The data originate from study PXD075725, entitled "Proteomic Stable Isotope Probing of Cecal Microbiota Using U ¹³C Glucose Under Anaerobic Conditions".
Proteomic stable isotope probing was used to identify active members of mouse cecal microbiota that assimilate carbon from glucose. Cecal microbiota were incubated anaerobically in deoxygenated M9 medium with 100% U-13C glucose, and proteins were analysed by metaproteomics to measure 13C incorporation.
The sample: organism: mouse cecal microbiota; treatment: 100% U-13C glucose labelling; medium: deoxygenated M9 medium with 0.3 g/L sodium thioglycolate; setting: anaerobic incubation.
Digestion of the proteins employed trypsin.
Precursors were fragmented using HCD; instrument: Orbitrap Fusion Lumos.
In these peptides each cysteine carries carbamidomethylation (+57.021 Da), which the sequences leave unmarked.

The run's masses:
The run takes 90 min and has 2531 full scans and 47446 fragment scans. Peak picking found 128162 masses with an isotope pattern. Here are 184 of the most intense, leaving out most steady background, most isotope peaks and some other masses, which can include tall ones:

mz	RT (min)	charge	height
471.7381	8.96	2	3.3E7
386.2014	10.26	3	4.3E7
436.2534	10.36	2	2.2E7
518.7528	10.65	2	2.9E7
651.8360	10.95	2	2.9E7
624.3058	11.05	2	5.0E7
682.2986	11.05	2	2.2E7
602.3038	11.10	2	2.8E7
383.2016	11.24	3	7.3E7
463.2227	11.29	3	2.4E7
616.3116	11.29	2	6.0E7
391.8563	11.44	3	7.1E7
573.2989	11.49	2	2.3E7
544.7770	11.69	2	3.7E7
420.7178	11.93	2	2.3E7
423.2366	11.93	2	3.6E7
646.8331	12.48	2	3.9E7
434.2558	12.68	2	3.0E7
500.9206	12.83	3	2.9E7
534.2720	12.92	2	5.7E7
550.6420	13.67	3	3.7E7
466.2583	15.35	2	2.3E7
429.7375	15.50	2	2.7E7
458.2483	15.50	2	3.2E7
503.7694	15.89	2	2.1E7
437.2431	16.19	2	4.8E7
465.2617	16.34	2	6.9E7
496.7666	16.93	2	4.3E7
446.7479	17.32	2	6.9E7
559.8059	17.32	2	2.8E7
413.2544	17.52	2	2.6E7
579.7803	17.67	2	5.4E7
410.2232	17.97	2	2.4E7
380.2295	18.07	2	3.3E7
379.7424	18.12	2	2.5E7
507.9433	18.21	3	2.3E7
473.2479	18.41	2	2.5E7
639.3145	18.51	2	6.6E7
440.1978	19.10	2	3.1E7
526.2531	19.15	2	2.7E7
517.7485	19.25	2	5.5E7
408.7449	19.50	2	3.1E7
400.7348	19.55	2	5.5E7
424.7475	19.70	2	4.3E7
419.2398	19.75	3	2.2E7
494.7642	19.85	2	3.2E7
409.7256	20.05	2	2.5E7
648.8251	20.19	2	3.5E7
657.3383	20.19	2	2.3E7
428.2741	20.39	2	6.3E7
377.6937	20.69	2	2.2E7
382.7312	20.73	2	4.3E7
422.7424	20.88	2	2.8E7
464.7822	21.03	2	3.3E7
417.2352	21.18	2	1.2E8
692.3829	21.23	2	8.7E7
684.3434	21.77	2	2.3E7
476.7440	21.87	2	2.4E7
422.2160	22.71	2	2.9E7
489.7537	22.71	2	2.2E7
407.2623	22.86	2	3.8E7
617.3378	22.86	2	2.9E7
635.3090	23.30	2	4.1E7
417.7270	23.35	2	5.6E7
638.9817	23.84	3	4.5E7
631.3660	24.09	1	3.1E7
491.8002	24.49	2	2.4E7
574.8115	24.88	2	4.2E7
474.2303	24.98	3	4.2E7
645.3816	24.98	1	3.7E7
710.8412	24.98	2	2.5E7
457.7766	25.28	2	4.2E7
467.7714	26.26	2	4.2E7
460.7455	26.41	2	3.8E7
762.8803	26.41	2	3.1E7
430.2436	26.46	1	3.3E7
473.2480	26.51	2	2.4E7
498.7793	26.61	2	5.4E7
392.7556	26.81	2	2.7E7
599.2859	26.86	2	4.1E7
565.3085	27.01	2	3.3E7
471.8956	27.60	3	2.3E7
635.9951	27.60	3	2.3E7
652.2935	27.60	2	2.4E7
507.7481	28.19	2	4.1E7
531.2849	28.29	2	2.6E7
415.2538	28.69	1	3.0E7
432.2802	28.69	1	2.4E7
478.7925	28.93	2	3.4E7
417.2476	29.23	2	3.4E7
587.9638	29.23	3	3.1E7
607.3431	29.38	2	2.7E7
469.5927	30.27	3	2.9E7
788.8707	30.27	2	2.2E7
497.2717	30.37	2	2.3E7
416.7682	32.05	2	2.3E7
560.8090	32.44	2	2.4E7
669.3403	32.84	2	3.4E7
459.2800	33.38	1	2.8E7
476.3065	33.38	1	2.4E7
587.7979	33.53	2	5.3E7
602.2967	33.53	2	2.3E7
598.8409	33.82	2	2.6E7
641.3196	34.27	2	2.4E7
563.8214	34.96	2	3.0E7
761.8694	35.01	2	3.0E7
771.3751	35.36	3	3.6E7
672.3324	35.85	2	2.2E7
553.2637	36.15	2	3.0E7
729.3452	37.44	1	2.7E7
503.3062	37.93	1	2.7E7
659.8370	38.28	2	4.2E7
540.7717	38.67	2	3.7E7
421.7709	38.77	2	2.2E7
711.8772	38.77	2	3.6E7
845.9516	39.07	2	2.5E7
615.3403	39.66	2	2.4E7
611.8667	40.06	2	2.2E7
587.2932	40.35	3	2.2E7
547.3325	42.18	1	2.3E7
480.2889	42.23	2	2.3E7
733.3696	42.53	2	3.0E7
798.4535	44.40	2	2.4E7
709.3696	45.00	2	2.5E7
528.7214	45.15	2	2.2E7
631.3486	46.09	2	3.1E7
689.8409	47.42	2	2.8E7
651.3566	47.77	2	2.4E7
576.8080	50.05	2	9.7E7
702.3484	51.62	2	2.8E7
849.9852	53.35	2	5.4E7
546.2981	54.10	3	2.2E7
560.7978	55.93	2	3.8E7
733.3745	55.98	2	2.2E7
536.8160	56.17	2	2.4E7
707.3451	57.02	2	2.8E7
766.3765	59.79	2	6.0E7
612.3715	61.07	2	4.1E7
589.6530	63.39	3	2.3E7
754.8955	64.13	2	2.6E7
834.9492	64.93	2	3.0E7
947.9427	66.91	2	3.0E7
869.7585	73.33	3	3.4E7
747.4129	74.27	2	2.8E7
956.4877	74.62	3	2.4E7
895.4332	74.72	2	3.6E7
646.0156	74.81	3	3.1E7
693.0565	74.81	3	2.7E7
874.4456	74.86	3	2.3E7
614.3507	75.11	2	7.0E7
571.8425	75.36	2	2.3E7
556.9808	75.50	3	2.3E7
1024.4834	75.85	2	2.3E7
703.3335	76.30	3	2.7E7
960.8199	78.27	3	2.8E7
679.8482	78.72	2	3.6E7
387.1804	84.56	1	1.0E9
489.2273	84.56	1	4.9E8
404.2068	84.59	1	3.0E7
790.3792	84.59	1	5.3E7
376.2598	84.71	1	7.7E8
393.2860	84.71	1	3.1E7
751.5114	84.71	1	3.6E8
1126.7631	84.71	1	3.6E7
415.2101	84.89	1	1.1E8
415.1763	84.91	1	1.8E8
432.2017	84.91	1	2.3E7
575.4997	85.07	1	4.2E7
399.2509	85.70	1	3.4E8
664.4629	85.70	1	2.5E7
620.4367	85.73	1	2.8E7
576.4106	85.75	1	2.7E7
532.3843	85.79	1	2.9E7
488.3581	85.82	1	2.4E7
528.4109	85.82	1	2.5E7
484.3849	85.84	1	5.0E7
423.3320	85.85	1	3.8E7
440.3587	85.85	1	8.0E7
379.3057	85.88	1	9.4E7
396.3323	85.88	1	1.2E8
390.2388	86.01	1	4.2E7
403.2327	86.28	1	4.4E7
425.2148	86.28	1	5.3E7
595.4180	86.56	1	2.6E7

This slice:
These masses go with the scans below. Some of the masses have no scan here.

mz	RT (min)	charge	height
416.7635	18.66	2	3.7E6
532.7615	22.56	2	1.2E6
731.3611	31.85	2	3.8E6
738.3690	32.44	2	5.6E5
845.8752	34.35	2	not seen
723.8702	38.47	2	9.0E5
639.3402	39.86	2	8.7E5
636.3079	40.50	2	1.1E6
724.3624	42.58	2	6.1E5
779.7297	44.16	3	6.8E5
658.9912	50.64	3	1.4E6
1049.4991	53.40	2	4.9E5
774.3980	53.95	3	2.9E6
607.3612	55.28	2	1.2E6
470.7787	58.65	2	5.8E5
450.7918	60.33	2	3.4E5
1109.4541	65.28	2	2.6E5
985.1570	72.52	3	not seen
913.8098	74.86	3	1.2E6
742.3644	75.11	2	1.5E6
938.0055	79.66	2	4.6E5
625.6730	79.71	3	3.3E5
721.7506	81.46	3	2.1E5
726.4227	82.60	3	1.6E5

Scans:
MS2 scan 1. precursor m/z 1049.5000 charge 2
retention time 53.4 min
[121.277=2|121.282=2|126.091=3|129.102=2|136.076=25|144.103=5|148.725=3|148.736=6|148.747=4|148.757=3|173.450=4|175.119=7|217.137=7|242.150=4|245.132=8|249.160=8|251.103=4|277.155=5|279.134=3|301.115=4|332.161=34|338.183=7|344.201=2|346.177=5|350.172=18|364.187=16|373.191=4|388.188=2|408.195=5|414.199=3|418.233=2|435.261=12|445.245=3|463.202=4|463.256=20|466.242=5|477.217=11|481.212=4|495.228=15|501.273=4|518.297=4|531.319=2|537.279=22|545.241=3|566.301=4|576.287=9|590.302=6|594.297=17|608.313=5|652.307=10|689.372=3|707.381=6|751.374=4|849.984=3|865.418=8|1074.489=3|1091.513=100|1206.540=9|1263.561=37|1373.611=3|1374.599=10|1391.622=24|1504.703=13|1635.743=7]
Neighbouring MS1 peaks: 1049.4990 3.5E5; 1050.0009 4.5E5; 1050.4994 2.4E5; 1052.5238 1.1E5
Candidate: VSYIMIQGDPENVDAQYR (very high)
Marked peaks: immonium Y = 136.076 | y1 = 175.119 | int(IM-CO) = 217.137 | int(IQ) = 242.150 | int(IM) = 245.132 | int(YI-CO) = 249.160 | int(SY) = 251.103 | int(YI) = 277.155 | int(QGD) = 301.115 | b3-H2O = 332.161 | y2 = 338.183 | int(SYI-H2O) = 346.177 | b3 = 350.172 | int(SYI) = 364.187 | int(MIQ) = 373.191 | int(YIM) = 408.195 | int(IQGD) = 414.199 | a4 = 435.261 | b4-H2O = 445.245 | b4 = 463.256 | y3 = 466.242 | int(SYIM) = 495.228 | y4 = 537.279 | a5 = 566.301 | b5-H2O = 576.287 | b5 = 594.297 | y5 = 652.307 | b6-H2O = 689.372 | b6 = 707.381 | y6 = 751.374 | y7 = 865.418 | y9-NH3 = 1074.489 | y9 = 1091.513 | y10 = 1206.540 | y11 = 1263.561 | y12-H2O = 1373.611 | y12-NH3 = 1374.599 | y12 = 1391.622 | y13 = 1504.703 | y14 = 1635.743

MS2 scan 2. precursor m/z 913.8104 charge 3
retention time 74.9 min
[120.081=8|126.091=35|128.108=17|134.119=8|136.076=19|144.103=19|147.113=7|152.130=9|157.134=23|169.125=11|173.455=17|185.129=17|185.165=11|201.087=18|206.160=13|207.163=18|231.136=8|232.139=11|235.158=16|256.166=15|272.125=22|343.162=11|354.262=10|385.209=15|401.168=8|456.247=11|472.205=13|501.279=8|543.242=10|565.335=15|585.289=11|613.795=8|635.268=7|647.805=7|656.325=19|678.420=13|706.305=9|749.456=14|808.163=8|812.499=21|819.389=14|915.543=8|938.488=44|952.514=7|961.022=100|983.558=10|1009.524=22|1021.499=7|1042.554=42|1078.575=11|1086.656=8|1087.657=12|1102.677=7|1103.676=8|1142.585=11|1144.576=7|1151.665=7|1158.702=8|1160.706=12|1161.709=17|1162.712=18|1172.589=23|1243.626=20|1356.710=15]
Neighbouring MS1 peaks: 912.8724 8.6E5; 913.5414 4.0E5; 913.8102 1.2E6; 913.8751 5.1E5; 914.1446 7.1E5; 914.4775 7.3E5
Candidate: unassigned

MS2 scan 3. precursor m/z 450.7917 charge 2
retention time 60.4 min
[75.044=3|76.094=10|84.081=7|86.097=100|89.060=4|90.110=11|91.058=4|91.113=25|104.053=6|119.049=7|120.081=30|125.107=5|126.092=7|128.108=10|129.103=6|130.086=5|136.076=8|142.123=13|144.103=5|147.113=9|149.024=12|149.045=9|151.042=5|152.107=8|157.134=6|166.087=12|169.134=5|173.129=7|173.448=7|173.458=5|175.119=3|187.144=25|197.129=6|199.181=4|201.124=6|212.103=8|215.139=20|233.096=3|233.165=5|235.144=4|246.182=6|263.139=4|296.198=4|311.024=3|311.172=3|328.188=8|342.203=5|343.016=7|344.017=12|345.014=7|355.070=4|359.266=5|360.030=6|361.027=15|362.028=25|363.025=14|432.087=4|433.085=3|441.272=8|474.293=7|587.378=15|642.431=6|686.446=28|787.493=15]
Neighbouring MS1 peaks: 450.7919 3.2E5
Candidate: LTVLDLVK (very high)
Marked peaks: immonium K-NH3 = 84.081 | immonium L/I = 86.097 | y1-H2O = 129.103 | y1-NH3 = 130.086 | y1 = 147.113 | a2 = 187.144 | b2-H2O = 197.129 | b2 = 215.139 | y2 = 246.182 | b3-H2O = 296.198 | int(VLD) = 328.188 | int(LDL) = 342.203 | y3 = 359.266 | int(VLDL) = 441.272 | y4 = 474.293 | y5 = 587.378 | y6 = 686.446 | y7 = 787.493

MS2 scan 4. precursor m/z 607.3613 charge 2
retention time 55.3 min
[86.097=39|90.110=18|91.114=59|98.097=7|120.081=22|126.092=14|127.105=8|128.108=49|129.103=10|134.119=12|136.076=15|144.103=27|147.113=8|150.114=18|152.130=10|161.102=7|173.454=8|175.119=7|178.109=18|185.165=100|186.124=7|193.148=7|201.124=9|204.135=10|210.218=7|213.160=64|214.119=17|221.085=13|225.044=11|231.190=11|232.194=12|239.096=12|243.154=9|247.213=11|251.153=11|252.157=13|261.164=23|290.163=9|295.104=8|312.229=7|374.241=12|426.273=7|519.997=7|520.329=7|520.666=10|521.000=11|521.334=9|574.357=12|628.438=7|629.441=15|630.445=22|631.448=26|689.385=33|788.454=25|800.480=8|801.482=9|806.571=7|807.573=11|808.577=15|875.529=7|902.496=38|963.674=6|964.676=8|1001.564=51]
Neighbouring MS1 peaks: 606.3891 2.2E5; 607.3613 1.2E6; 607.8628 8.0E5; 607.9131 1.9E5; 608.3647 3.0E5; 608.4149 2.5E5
Candidate: LVVNVDSLGLGK (very high)
Marked peaks: immonium L/I = 86.097 | y1-H2O = 129.103 | y1 = 147.113 | a2 = 185.165 | y2-H2O = 186.124 | y2 = 204.135 | b2 = 213.160 | b3 = 312.229 | y4 = 374.241 | b4 = 426.273 | y6 = 574.357 | y7 = 689.385 | y8 = 788.454 | y9 = 902.496 | y10 = 1001.564

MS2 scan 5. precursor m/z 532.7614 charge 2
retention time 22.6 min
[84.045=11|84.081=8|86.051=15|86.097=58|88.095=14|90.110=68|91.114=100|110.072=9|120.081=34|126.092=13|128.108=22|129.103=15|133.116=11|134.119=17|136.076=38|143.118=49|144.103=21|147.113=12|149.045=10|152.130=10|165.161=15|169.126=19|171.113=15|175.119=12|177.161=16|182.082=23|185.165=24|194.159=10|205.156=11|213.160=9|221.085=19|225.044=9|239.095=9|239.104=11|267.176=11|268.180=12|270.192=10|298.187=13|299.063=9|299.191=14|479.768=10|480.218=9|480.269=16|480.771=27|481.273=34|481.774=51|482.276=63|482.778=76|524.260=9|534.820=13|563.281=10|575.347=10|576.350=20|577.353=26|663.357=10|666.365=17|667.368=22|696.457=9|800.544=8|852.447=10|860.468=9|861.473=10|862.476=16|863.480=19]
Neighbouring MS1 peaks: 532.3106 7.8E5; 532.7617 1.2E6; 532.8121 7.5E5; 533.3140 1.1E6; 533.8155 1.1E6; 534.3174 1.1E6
Candidate: AVQLHGGYGY (low)
Marked peaks: immonium Q-NH3 = 84.045 | immonium L/I = 86.097 | immonium H = 110.072 | immonium Y = 136.076 | a2 = 143.118 | b2 = 171.113 | y1 = 182.082 | y2 = 239.104 | b7 = 663.357

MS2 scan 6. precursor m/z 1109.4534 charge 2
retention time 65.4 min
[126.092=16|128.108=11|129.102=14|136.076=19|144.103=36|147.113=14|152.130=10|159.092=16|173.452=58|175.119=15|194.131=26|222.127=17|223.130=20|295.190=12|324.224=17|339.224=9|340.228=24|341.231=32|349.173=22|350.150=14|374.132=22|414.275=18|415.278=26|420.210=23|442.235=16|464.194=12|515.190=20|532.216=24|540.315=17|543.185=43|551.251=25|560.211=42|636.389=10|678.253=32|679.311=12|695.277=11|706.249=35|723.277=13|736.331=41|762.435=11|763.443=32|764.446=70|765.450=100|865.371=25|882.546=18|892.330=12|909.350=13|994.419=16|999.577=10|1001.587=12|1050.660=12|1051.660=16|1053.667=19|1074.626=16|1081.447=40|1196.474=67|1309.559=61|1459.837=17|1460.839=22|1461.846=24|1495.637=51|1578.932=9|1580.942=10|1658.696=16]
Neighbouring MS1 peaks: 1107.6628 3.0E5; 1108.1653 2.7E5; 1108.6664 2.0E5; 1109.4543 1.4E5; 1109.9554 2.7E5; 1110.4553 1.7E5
Candidate: SGDNWYWLDGEEGGAM[+15.9949]ATDK (high)
Marked peaks: y1-H2O = 129.102 | immonium Y = 136.076 | y1 = 147.113 | immonium W = 159.092 | b4 = 374.132 | int(NWY) = 464.194 | y11-H2O^2 = 532.216 | b5-NH3 = 543.185 | b5 = 560.211 | a6 = 695.277 | b6-NH3 = 706.249 | b6 = 723.277 | b7-NH3 = 892.330 | b7 = 909.350 | y11 = 1081.447 | y12 = 1196.474 | y13 = 1309.559 | y14 = 1495.637 | y15 = 1658.696

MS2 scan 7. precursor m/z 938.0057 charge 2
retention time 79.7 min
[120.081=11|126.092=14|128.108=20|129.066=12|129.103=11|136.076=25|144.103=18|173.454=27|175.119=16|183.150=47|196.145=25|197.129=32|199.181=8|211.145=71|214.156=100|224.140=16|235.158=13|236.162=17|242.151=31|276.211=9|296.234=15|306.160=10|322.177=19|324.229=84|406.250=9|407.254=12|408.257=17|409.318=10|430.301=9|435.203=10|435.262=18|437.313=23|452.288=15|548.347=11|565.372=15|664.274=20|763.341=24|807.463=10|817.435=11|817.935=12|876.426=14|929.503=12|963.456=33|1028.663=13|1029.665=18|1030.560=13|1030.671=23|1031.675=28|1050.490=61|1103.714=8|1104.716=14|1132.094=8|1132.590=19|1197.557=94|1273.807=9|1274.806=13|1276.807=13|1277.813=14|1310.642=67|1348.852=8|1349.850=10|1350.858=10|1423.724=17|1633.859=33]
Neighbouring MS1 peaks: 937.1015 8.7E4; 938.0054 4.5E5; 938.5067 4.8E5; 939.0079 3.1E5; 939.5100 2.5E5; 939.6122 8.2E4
Candidate: QIPLIIFSSLVNDEMR (very high)
Marked peaks: immonium F = 120.081 | y1 = 175.119 | int(IP-CO) = 183.150 | int(IP) = 211.145 | a2 = 214.156 | b2-H2O = 224.140 | b2 = 242.151 | y2 = 306.160 | b3-NH3 = 322.177 | int(IPL) = 324.229 | y3 = 435.203 | b4-NH3 = 435.262 | int(IPLI) = 437.313 | b4 = 452.288 | b5-NH3 = 548.347 | b5 = 565.372 | y5 = 664.274 | y6 = 763.341 | y14^2 = 817.435 | y14^2 M+1 = 817.935 | y7 = 876.426 | y8 = 963.456 | y9 = 1050.490 | y10 = 1197.557 | y11 = 1310.642 | y12 = 1423.724 | y14 = 1633.859

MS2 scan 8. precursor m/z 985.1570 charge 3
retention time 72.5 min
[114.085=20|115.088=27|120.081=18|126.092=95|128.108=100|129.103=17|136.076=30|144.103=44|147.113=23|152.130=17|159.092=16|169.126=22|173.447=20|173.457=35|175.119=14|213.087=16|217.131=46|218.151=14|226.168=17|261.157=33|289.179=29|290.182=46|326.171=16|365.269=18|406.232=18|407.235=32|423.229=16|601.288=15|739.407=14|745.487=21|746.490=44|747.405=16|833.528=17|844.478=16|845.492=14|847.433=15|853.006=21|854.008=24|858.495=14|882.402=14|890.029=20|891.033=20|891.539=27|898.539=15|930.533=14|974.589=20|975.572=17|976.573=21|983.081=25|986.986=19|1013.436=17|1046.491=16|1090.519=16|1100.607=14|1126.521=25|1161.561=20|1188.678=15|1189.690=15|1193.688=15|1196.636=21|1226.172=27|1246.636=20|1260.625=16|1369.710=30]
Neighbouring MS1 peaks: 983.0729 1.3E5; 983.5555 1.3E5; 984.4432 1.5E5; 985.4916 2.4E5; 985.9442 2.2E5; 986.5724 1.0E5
Candidate: KLDVDPAWASLPDDAVVANNDPEFINK (high)
Marked peaks: immonium F = 120.081 | y1-H2O = 129.103 | y1 = 147.113 | immonium W = 159.092 | y2 = 261.157 | b6-NH3^2 = 326.171 | b7 = 739.407 | y6 = 747.405 | b16^2 = 847.433 | y9 = 1090.519 | y10 = 1161.561 | b11 = 1196.636 | y11 = 1260.625

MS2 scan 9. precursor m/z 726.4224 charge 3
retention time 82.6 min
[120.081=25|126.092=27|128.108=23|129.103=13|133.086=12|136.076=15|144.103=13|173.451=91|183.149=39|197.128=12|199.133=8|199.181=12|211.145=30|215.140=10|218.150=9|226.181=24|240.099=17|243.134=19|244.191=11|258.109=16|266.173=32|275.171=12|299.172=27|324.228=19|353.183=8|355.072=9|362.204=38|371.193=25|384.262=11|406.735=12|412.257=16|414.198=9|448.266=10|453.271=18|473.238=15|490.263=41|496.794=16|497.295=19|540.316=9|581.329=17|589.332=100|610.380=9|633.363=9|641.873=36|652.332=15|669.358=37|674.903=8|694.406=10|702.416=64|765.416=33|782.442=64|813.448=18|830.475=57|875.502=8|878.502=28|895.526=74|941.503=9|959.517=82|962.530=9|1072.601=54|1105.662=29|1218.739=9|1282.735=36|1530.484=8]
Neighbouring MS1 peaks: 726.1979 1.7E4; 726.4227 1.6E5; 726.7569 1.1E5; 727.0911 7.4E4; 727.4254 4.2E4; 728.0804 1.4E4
Candidate: not identified

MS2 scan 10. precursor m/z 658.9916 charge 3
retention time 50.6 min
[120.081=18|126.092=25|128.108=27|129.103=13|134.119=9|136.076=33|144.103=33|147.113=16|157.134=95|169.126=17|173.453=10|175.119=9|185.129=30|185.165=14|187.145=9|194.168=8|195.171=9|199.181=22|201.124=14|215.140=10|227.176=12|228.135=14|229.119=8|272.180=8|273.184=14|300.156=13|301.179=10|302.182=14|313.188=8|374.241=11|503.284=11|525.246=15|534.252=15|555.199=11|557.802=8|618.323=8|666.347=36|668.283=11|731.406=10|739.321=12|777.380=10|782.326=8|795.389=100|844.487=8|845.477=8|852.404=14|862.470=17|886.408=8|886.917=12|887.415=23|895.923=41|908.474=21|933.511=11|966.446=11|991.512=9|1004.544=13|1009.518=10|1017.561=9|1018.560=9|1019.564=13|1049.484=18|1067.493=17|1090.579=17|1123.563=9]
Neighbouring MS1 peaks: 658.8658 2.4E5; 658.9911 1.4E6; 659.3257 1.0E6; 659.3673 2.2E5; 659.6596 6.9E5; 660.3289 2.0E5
Candidate: ALDACHALNTIEYENIK (very high)
Marked peaks: y1-H2O = 129.103 | immonium Y = 136.076 | y1 = 147.113 | a2 = 157.134 | b2 = 185.129 | int(TI-CO) = 187.145 | int(LD-CO) = 201.124 | int(TI) = 215.140 | int(LN) = 228.135 | int(LD) = 229.119 | b3 = 300.156 | y3 = 374.241 | y4 = 503.284 | b10-H2O^2 = 525.246 | b10^2 = 534.252 | y5 = 666.347 | b6 = 668.283 | b7 = 739.321 | y6-H2O = 777.380 | y6 = 795.389 | b8 = 852.404 | y15-H2O^2 = 886.917 | y15-NH3^2 = 887.415 | y15^2 = 895.923 | y7 = 908.474 | b9 = 966.446 | y8-H2O = 991.512 | y8 = 1009.518 | b10-H2O = 1049.484 | b10 = 1067.493 | y9 = 1123.563

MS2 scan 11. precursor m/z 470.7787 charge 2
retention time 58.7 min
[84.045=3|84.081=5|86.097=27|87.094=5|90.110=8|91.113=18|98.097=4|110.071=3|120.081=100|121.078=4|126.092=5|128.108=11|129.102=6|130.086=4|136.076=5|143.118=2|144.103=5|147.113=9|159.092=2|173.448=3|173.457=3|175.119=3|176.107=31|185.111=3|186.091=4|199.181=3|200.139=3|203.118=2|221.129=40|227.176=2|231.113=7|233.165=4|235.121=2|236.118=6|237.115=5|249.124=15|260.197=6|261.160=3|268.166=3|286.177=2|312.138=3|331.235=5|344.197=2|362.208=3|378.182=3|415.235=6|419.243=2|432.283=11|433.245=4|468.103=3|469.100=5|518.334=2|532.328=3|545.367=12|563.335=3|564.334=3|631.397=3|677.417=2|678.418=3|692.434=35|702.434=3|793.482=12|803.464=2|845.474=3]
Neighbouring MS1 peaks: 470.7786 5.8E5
Candidate: FTFLTALK (very high)
Marked peaks: immonium K-NH3 = 84.081 | immonium L/I = 86.097 | immonium F = 120.081 | y1-H2O = 129.102 | y1-NH3 = 130.086 | y1 = 147.113 | a2 = 221.129 | b2-H2O = 231.113 | int(FL-CO) = 233.165 | b2 = 249.124 | y2 = 260.197 | int(FL) = 261.160 | int(LTA-H2O) = 268.166 | int(LTA) = 286.177 | y3 = 331.235 | int(TFL-H2O) = 344.197 | int(TFL) = 362.208 | b3-H2O = 378.182 | y4 = 432.283 | int(FLTA) = 433.245 | y5 = 545.367 | y6 = 692.434 | y7 = 793.482

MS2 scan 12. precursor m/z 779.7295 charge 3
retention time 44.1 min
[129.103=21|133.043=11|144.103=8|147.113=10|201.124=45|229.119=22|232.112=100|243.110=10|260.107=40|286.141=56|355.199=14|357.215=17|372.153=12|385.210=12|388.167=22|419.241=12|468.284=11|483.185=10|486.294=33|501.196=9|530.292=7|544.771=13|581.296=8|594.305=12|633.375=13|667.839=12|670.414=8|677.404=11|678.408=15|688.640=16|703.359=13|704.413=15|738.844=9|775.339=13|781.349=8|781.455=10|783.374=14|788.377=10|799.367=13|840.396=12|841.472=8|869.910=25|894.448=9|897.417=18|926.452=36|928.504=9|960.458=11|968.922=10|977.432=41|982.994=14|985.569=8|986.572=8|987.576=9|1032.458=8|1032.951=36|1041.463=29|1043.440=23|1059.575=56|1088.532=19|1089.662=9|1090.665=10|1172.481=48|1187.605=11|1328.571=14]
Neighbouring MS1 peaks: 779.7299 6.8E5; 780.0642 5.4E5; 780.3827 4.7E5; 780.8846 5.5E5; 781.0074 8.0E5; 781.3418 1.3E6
Candidate: LGTTIIYVTHDQTEAM[+15.9949]TLGTR (high)
Marked peaks: b4-H2O = 355.199 | b5-H2O = 468.284 | b5 = 486.294 | y5-NH3 = 530.292 | y13^2 = 738.844 | y14^2 = 788.377 | y15^2 = 869.910 | y16-CH4SO^2 = 894.448 | y16^2 = 926.452 | y17^2 = 982.994

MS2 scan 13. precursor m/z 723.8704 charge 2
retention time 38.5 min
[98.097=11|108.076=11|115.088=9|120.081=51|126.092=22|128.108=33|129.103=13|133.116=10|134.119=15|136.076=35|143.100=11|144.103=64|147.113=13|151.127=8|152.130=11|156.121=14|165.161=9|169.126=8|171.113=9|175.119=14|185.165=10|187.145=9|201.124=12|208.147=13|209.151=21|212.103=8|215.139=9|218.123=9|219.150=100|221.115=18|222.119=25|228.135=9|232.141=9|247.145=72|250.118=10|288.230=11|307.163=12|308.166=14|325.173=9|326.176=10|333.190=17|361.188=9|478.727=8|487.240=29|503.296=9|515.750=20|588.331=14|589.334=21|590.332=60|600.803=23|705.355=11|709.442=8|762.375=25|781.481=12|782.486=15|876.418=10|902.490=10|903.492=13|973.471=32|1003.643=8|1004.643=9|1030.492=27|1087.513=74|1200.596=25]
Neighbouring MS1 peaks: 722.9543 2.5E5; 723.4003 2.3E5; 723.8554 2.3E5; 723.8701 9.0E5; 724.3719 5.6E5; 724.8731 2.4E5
Candidate: FVIGGPNGDSGLTGR (very high)
Marked peaks: immonium F = 120.081 | int(IG) = 171.113 | y1 = 175.119 | int(LT-CO) = 187.145 | int(PN) = 212.103 | int(LT) = 215.139 | a2 = 219.150 | int(IGG) = 228.135 | y2 = 232.141 | b2 = 247.145 | y3 = 333.190 | y10-NH3^2 = 478.727 | y10^2 = 487.240 | y5 = 503.296 | y11^2 = 515.750 | y6 = 590.332 | y13^2 = 600.803 | y7 = 705.355 | y8 = 762.375 | y9 = 876.418 | y10 = 973.471 | y11 = 1030.492 | y12 = 1087.513 | y13 = 1200.596

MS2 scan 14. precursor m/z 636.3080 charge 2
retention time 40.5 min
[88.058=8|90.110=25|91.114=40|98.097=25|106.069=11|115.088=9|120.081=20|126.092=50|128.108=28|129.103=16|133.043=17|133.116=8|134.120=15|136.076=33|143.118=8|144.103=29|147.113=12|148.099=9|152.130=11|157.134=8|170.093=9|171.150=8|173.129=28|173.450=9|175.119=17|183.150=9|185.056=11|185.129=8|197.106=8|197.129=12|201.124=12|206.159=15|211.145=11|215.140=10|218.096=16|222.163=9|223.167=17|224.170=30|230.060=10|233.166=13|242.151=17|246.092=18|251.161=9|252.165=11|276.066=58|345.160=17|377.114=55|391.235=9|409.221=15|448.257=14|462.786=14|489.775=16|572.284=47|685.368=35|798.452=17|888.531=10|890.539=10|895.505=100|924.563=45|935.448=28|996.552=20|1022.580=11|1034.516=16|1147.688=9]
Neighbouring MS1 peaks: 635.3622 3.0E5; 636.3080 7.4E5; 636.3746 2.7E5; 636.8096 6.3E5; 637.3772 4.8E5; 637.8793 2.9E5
Candidate: CDTPLIYYAR (very high)
Marked peaks: a1 = 133.043 | immonium Y = 136.076 | y1 = 175.119 | b2 = 276.066 | b3 = 377.114 | y3 = 409.221 | y7^2 = 448.257 | y8-H2O^2 = 489.775 | y4 = 572.284 | y5 = 685.368 | y6 = 798.452 | y7 = 895.505 | y8 = 996.552

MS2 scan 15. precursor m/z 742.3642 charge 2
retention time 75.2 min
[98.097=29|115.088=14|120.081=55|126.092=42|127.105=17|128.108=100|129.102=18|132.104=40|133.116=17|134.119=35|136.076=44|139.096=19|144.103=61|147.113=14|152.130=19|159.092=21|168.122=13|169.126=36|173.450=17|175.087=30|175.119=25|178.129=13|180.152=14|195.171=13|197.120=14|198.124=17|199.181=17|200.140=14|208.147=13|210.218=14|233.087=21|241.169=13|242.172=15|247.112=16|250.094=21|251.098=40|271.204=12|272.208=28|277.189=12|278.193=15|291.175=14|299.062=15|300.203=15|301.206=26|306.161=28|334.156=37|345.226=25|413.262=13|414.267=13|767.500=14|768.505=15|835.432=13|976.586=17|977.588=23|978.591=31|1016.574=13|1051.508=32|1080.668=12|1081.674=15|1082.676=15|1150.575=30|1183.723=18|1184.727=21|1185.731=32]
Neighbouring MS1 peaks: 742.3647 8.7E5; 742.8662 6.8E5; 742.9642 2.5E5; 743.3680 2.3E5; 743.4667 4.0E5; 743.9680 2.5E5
Candidate: FWVSEFDIDGIR (high)
Marked peaks: immonium F = 120.081 | immonium W = 159.092 | y1 = 175.119 | a2 = 306.161 | b2 = 334.156 | y3 = 345.226 | y7 = 835.432 | y9 = 1051.508 | y10 = 1150.575

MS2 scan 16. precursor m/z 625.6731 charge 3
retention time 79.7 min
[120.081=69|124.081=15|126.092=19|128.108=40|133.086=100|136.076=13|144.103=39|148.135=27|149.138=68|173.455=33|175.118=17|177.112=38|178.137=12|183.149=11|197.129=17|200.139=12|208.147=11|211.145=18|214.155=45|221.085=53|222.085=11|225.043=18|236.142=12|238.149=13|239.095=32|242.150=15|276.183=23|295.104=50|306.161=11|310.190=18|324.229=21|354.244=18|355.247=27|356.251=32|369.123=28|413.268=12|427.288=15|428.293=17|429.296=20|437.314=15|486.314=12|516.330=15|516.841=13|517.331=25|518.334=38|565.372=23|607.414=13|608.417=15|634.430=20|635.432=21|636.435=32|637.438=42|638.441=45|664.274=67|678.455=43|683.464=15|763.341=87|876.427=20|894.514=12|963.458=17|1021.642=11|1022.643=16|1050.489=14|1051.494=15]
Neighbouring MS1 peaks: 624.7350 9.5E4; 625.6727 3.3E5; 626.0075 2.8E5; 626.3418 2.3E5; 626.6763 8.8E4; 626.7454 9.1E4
Same neutral mass as scan 7, in a different charge state and at about the same time. Shared peaks include that scan's b5, y1, y2, y5, y6, y7, y8 and y9.
Candidate: QIPLIIFSSLVNDEMR (very high)
Marked peaks: immonium F = 120.081 | y1 = 175.118 | a2 = 214.155 | b2 = 242.150 | y2 = 306.161 | int(IPL) = 324.229 | int(IPLI) = 437.314 | b5 = 565.372 | y5 = 664.274 | b6 = 678.455 | y6 = 763.341 | y7 = 876.427 | y8 = 963.458 | y9 = 1050.489 | y9 M+1 = 1051.494

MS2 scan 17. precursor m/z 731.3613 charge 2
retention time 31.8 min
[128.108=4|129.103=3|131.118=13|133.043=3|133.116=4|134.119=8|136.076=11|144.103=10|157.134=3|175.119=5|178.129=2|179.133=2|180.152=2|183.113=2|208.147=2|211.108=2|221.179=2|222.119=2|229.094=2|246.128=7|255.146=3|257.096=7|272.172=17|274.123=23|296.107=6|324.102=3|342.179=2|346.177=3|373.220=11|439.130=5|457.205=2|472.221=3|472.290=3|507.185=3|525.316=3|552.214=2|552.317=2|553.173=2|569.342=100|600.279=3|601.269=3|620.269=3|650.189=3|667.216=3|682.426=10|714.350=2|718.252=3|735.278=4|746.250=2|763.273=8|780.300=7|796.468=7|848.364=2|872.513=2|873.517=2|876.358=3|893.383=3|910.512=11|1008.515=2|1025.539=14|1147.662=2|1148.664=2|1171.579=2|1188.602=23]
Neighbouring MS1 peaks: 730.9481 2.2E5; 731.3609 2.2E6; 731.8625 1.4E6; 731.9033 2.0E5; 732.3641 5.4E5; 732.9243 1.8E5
Candidate: ICYDNNIPVTPR (very high)
Marked peaks: immonium C(cam) = 133.043 | immonium Y = 136.076 | y1 = 175.119 | int(NN) = 229.094 | a2 = 246.128 | y2-NH3 = 255.146 | y2 = 272.172 | b2 = 274.123 | int(CY-CO) = 296.107 | int(CY) = 324.102 | int(NNI) = 342.179 | y3 = 373.220 | int(CYD) = 439.130 | int(DNNI) = 457.205 | y4 = 472.290 | int(YDNN) = 507.185 | b4 = 552.214 | y5-NH3 = 552.317 | int(CYDN) = 553.173 | y5 = 569.342 | y6 = 682.426 | b6-NH3 = 763.273 | b6 = 780.300 | y7 = 796.468 | b7-NH3 = 876.358 | b7 = 893.383 | y8 = 910.512 | y9-NH3 = 1008.515 | y9 = 1025.539 | y10-NH3 = 1171.579 | y10 = 1188.602

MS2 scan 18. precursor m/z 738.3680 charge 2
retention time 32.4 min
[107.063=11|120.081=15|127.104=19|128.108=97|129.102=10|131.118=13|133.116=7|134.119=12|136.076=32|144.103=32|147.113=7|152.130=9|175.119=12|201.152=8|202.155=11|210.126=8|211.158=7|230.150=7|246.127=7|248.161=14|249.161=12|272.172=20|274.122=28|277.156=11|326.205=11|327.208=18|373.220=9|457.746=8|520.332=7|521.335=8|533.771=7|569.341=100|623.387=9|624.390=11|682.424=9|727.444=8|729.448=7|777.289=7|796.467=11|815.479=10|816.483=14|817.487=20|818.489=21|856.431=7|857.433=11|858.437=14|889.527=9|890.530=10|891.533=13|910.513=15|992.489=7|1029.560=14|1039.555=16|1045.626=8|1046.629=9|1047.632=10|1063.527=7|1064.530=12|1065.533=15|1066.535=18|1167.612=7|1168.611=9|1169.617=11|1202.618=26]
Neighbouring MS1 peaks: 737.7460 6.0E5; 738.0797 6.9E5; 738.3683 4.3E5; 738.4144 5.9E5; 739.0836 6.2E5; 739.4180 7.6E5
Candidate: not identified

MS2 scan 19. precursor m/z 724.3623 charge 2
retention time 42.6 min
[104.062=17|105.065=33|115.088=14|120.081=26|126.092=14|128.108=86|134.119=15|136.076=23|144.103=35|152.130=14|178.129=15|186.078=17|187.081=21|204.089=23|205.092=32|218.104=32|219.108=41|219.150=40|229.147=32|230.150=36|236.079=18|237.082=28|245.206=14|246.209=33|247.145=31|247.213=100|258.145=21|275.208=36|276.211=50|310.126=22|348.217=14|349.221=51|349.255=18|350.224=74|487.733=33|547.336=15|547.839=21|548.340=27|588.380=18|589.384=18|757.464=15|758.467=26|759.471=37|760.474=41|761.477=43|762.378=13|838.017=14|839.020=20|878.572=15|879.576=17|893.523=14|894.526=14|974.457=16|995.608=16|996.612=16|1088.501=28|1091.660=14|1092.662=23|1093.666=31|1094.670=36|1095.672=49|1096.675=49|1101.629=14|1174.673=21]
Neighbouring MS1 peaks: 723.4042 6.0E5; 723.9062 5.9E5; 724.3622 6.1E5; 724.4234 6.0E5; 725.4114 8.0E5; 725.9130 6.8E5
Compared with scan 13, this peptide measures about 0.98 Da heavier. Shared peaks include scan 13's b2 and y8. Shifted by that mass, divided by the ion's charge: that scan's y10 to 974.457, y10^2 to 487.733, y12 to 1088.501.
Candidate: FVIGGPN[+0.9840]GDSGLTGR (moderate)
Marked peaks: immonium F = 120.081 | a2 = 219.150 | b2 = 247.145 | y10^2 = 487.733 | y8 = 762.378 | y10 = 974.457 | y12 = 1088.501

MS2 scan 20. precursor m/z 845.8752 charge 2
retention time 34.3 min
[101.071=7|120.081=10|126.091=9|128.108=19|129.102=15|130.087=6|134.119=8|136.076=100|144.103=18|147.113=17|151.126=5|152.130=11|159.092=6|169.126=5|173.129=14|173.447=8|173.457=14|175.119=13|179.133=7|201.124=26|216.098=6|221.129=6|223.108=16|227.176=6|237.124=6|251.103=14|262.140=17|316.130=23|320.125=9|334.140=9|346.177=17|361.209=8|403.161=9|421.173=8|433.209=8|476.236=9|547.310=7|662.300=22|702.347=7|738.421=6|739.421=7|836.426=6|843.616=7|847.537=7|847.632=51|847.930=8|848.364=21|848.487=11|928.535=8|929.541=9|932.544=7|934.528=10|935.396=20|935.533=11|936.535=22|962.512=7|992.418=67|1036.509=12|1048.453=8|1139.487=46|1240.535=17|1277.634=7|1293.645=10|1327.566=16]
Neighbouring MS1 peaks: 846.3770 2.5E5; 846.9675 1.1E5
Candidate: LSYSTFGSGEGEDVDK (very high)
Marked peaks: immonium F = 120.081 | y1-H2O = 129.102 | y1-NH3 = 130.087 | immonium Y = 136.076 | y1 = 147.113 | a2 = 173.129 | b2 = 201.124 | int(SY-CO) = 223.108 | int(SY) = 251.103 | y2 = 262.140 | b3-H2O = 346.177 | y3 = 361.209 | b4-H2O = 433.209 | y4 = 476.236 | y6 = 662.300 | y8 = 848.364 | y9 = 935.396 | y10 = 992.418 | y11 = 1139.487 | y12 = 1240.535 | y13 = 1327.566

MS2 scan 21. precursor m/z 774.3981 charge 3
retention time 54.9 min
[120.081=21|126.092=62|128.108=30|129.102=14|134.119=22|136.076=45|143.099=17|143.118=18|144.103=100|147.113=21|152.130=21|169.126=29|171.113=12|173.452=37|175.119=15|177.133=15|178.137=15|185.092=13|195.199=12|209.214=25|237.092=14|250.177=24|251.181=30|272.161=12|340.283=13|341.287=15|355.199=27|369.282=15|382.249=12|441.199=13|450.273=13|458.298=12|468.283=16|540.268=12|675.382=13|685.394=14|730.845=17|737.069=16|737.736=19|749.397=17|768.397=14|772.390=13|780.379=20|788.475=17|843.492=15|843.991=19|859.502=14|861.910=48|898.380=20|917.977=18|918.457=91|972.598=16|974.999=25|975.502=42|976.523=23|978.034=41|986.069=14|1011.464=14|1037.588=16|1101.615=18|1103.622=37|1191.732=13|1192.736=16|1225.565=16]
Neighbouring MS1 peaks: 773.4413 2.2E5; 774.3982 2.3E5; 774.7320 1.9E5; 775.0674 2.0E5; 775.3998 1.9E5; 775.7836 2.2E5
Relative to scan 12, the neutral mass is about 15.99 Da lighter. Moved by the same mass, divided by the ion's charge: scan 12's y13^2 to 730.845, y14^2 to 780.379, y15^2 to 861.910, y16^2 to 918.457, y17^2 to 974.999.
Candidate: LGTTIIYVTHDQTEAMTLGTR (high)
Marked peaks: immonium Y = 136.076 | a2 = 143.118 | b2 = 171.113 | y1 = 175.119 | b3 = 272.161 | b4-H2O = 355.199 | b5-H2O = 468.283 | y13^2 = 730.845 | y7 = 749.397 | precursor-H2O^3 = 768.397 | y14^2 = 780.379 | b8-H2O = 843.492 | y15^2 = 861.910 | y16^2 = 918.457 | y17^2 = 974.999 | y17^2 M+1 = 975.502

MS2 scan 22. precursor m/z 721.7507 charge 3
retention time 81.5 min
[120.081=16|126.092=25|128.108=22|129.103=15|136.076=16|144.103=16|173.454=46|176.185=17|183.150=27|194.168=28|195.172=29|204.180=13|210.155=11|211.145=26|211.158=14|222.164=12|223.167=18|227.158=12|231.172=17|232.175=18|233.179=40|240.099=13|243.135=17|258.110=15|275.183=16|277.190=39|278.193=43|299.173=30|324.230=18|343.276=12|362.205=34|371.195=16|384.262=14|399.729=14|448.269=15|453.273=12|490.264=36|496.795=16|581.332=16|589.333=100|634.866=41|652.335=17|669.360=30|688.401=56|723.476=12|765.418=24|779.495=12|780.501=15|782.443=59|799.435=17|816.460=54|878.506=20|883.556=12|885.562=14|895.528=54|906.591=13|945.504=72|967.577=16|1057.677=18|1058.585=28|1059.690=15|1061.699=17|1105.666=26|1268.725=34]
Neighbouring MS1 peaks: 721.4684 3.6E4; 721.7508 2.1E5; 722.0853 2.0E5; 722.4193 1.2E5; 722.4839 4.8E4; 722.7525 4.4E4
Candidate: IANIQEILPLLEQVVQSGAK (very high)
Marked peaks: y1-H2O = 129.103 | int(LP-CO) = 183.150 | int(LP) = 211.145 | int(QE-H2O) = 240.099 | int(EI) = 243.135 | int(QE) = 258.110 | b3 = 299.173 | int(ILP) = 324.230 | y4 = 362.205 | int(IQE) = 371.195 | y8-H2O^2 = 399.729 | int(EILP) = 453.273 | y5 = 490.264 | int(PLLEQ) = 581.332 | y6 = 589.333 | y12^2 = 634.866 | b6-NH3 = 652.335 | b6 = 669.360 | y7 = 688.401 | b7-NH3 = 765.418 | b7 = 782.443 | y8-NH3 = 799.435 | y8 = 816.460 | b8-NH3 = 878.506 | b8 = 895.528 | y9 = 945.504 | y10 = 1058.585 | b10 = 1105.666 | y12 = 1268.725

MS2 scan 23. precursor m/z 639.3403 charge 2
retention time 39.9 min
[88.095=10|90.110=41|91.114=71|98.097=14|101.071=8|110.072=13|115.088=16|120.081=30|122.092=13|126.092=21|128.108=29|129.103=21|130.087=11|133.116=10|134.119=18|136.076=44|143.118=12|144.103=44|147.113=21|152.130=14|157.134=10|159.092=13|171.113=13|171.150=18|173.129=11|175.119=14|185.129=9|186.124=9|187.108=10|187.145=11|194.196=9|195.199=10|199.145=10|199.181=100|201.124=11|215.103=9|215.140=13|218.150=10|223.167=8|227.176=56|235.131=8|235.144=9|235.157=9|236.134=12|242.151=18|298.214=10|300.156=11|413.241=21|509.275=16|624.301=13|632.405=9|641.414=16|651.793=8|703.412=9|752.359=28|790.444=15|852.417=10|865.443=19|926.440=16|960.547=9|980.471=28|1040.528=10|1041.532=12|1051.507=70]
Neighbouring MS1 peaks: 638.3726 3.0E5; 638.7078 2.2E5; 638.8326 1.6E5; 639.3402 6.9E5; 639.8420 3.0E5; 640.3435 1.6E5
Candidate: ILADIQDGSFAK (very high)
Marked peaks: immonium Q = 101.071 | immonium F = 120.081 | y1-H2O = 129.103 | y1-NH3 = 130.087 | y1 = 147.113 | a2 = 199.181 | y2-NH3 = 201.124 | y2 = 218.150 | b2 = 227.176 | b3 = 298.214 | int(LAD) = 300.156 | b4 = 413.241 | y5 = 509.275 | y6 = 624.301 | y7 = 752.359 | y8 = 865.443 | y9 = 980.471 | y10 = 1051.507

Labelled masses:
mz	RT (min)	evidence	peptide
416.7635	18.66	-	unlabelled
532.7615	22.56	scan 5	AVQLHGGYGY (only a guess)
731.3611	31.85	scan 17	ICYDNNIPVTPR
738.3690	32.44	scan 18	unlabelled
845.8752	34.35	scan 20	LSYSTFGSGEGEDVDK
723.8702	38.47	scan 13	FVIGGPNGDSGLTGR
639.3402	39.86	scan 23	ILADIQDGSFAK
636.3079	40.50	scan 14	CDTPLIYYAR
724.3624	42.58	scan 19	FVIGGPN[+0.9840]GDSGLTGR (uncertain)
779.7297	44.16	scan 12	LGTTIIYVTHDQTEAM[+15.9949]TLGTR
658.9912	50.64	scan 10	ALDACHALNTIEYENIK
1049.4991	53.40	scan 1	VSYIMIQGDPENVDAQYR
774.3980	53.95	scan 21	LGTTIIYVTHDQTEAMTLGTR
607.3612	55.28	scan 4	LVVNVDSLGLGK
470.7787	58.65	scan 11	FTFLTALK
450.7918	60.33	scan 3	LTVLDLVK
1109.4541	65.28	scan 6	SGDNWYWLDGEEGGAM[+15.9949]ATDK
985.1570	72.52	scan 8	KLDVDPAWASLPDDAVVANNDPEFINK
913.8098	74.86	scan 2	unlabelled
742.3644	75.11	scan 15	FWVSEFDIDGIR
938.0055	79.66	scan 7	QIPLIIFSSLVNDEMR
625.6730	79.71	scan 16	QIPLIIFSSLVNDEMR
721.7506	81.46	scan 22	IANIQEILPLLEQVVQSGAK
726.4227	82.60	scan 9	unlabelled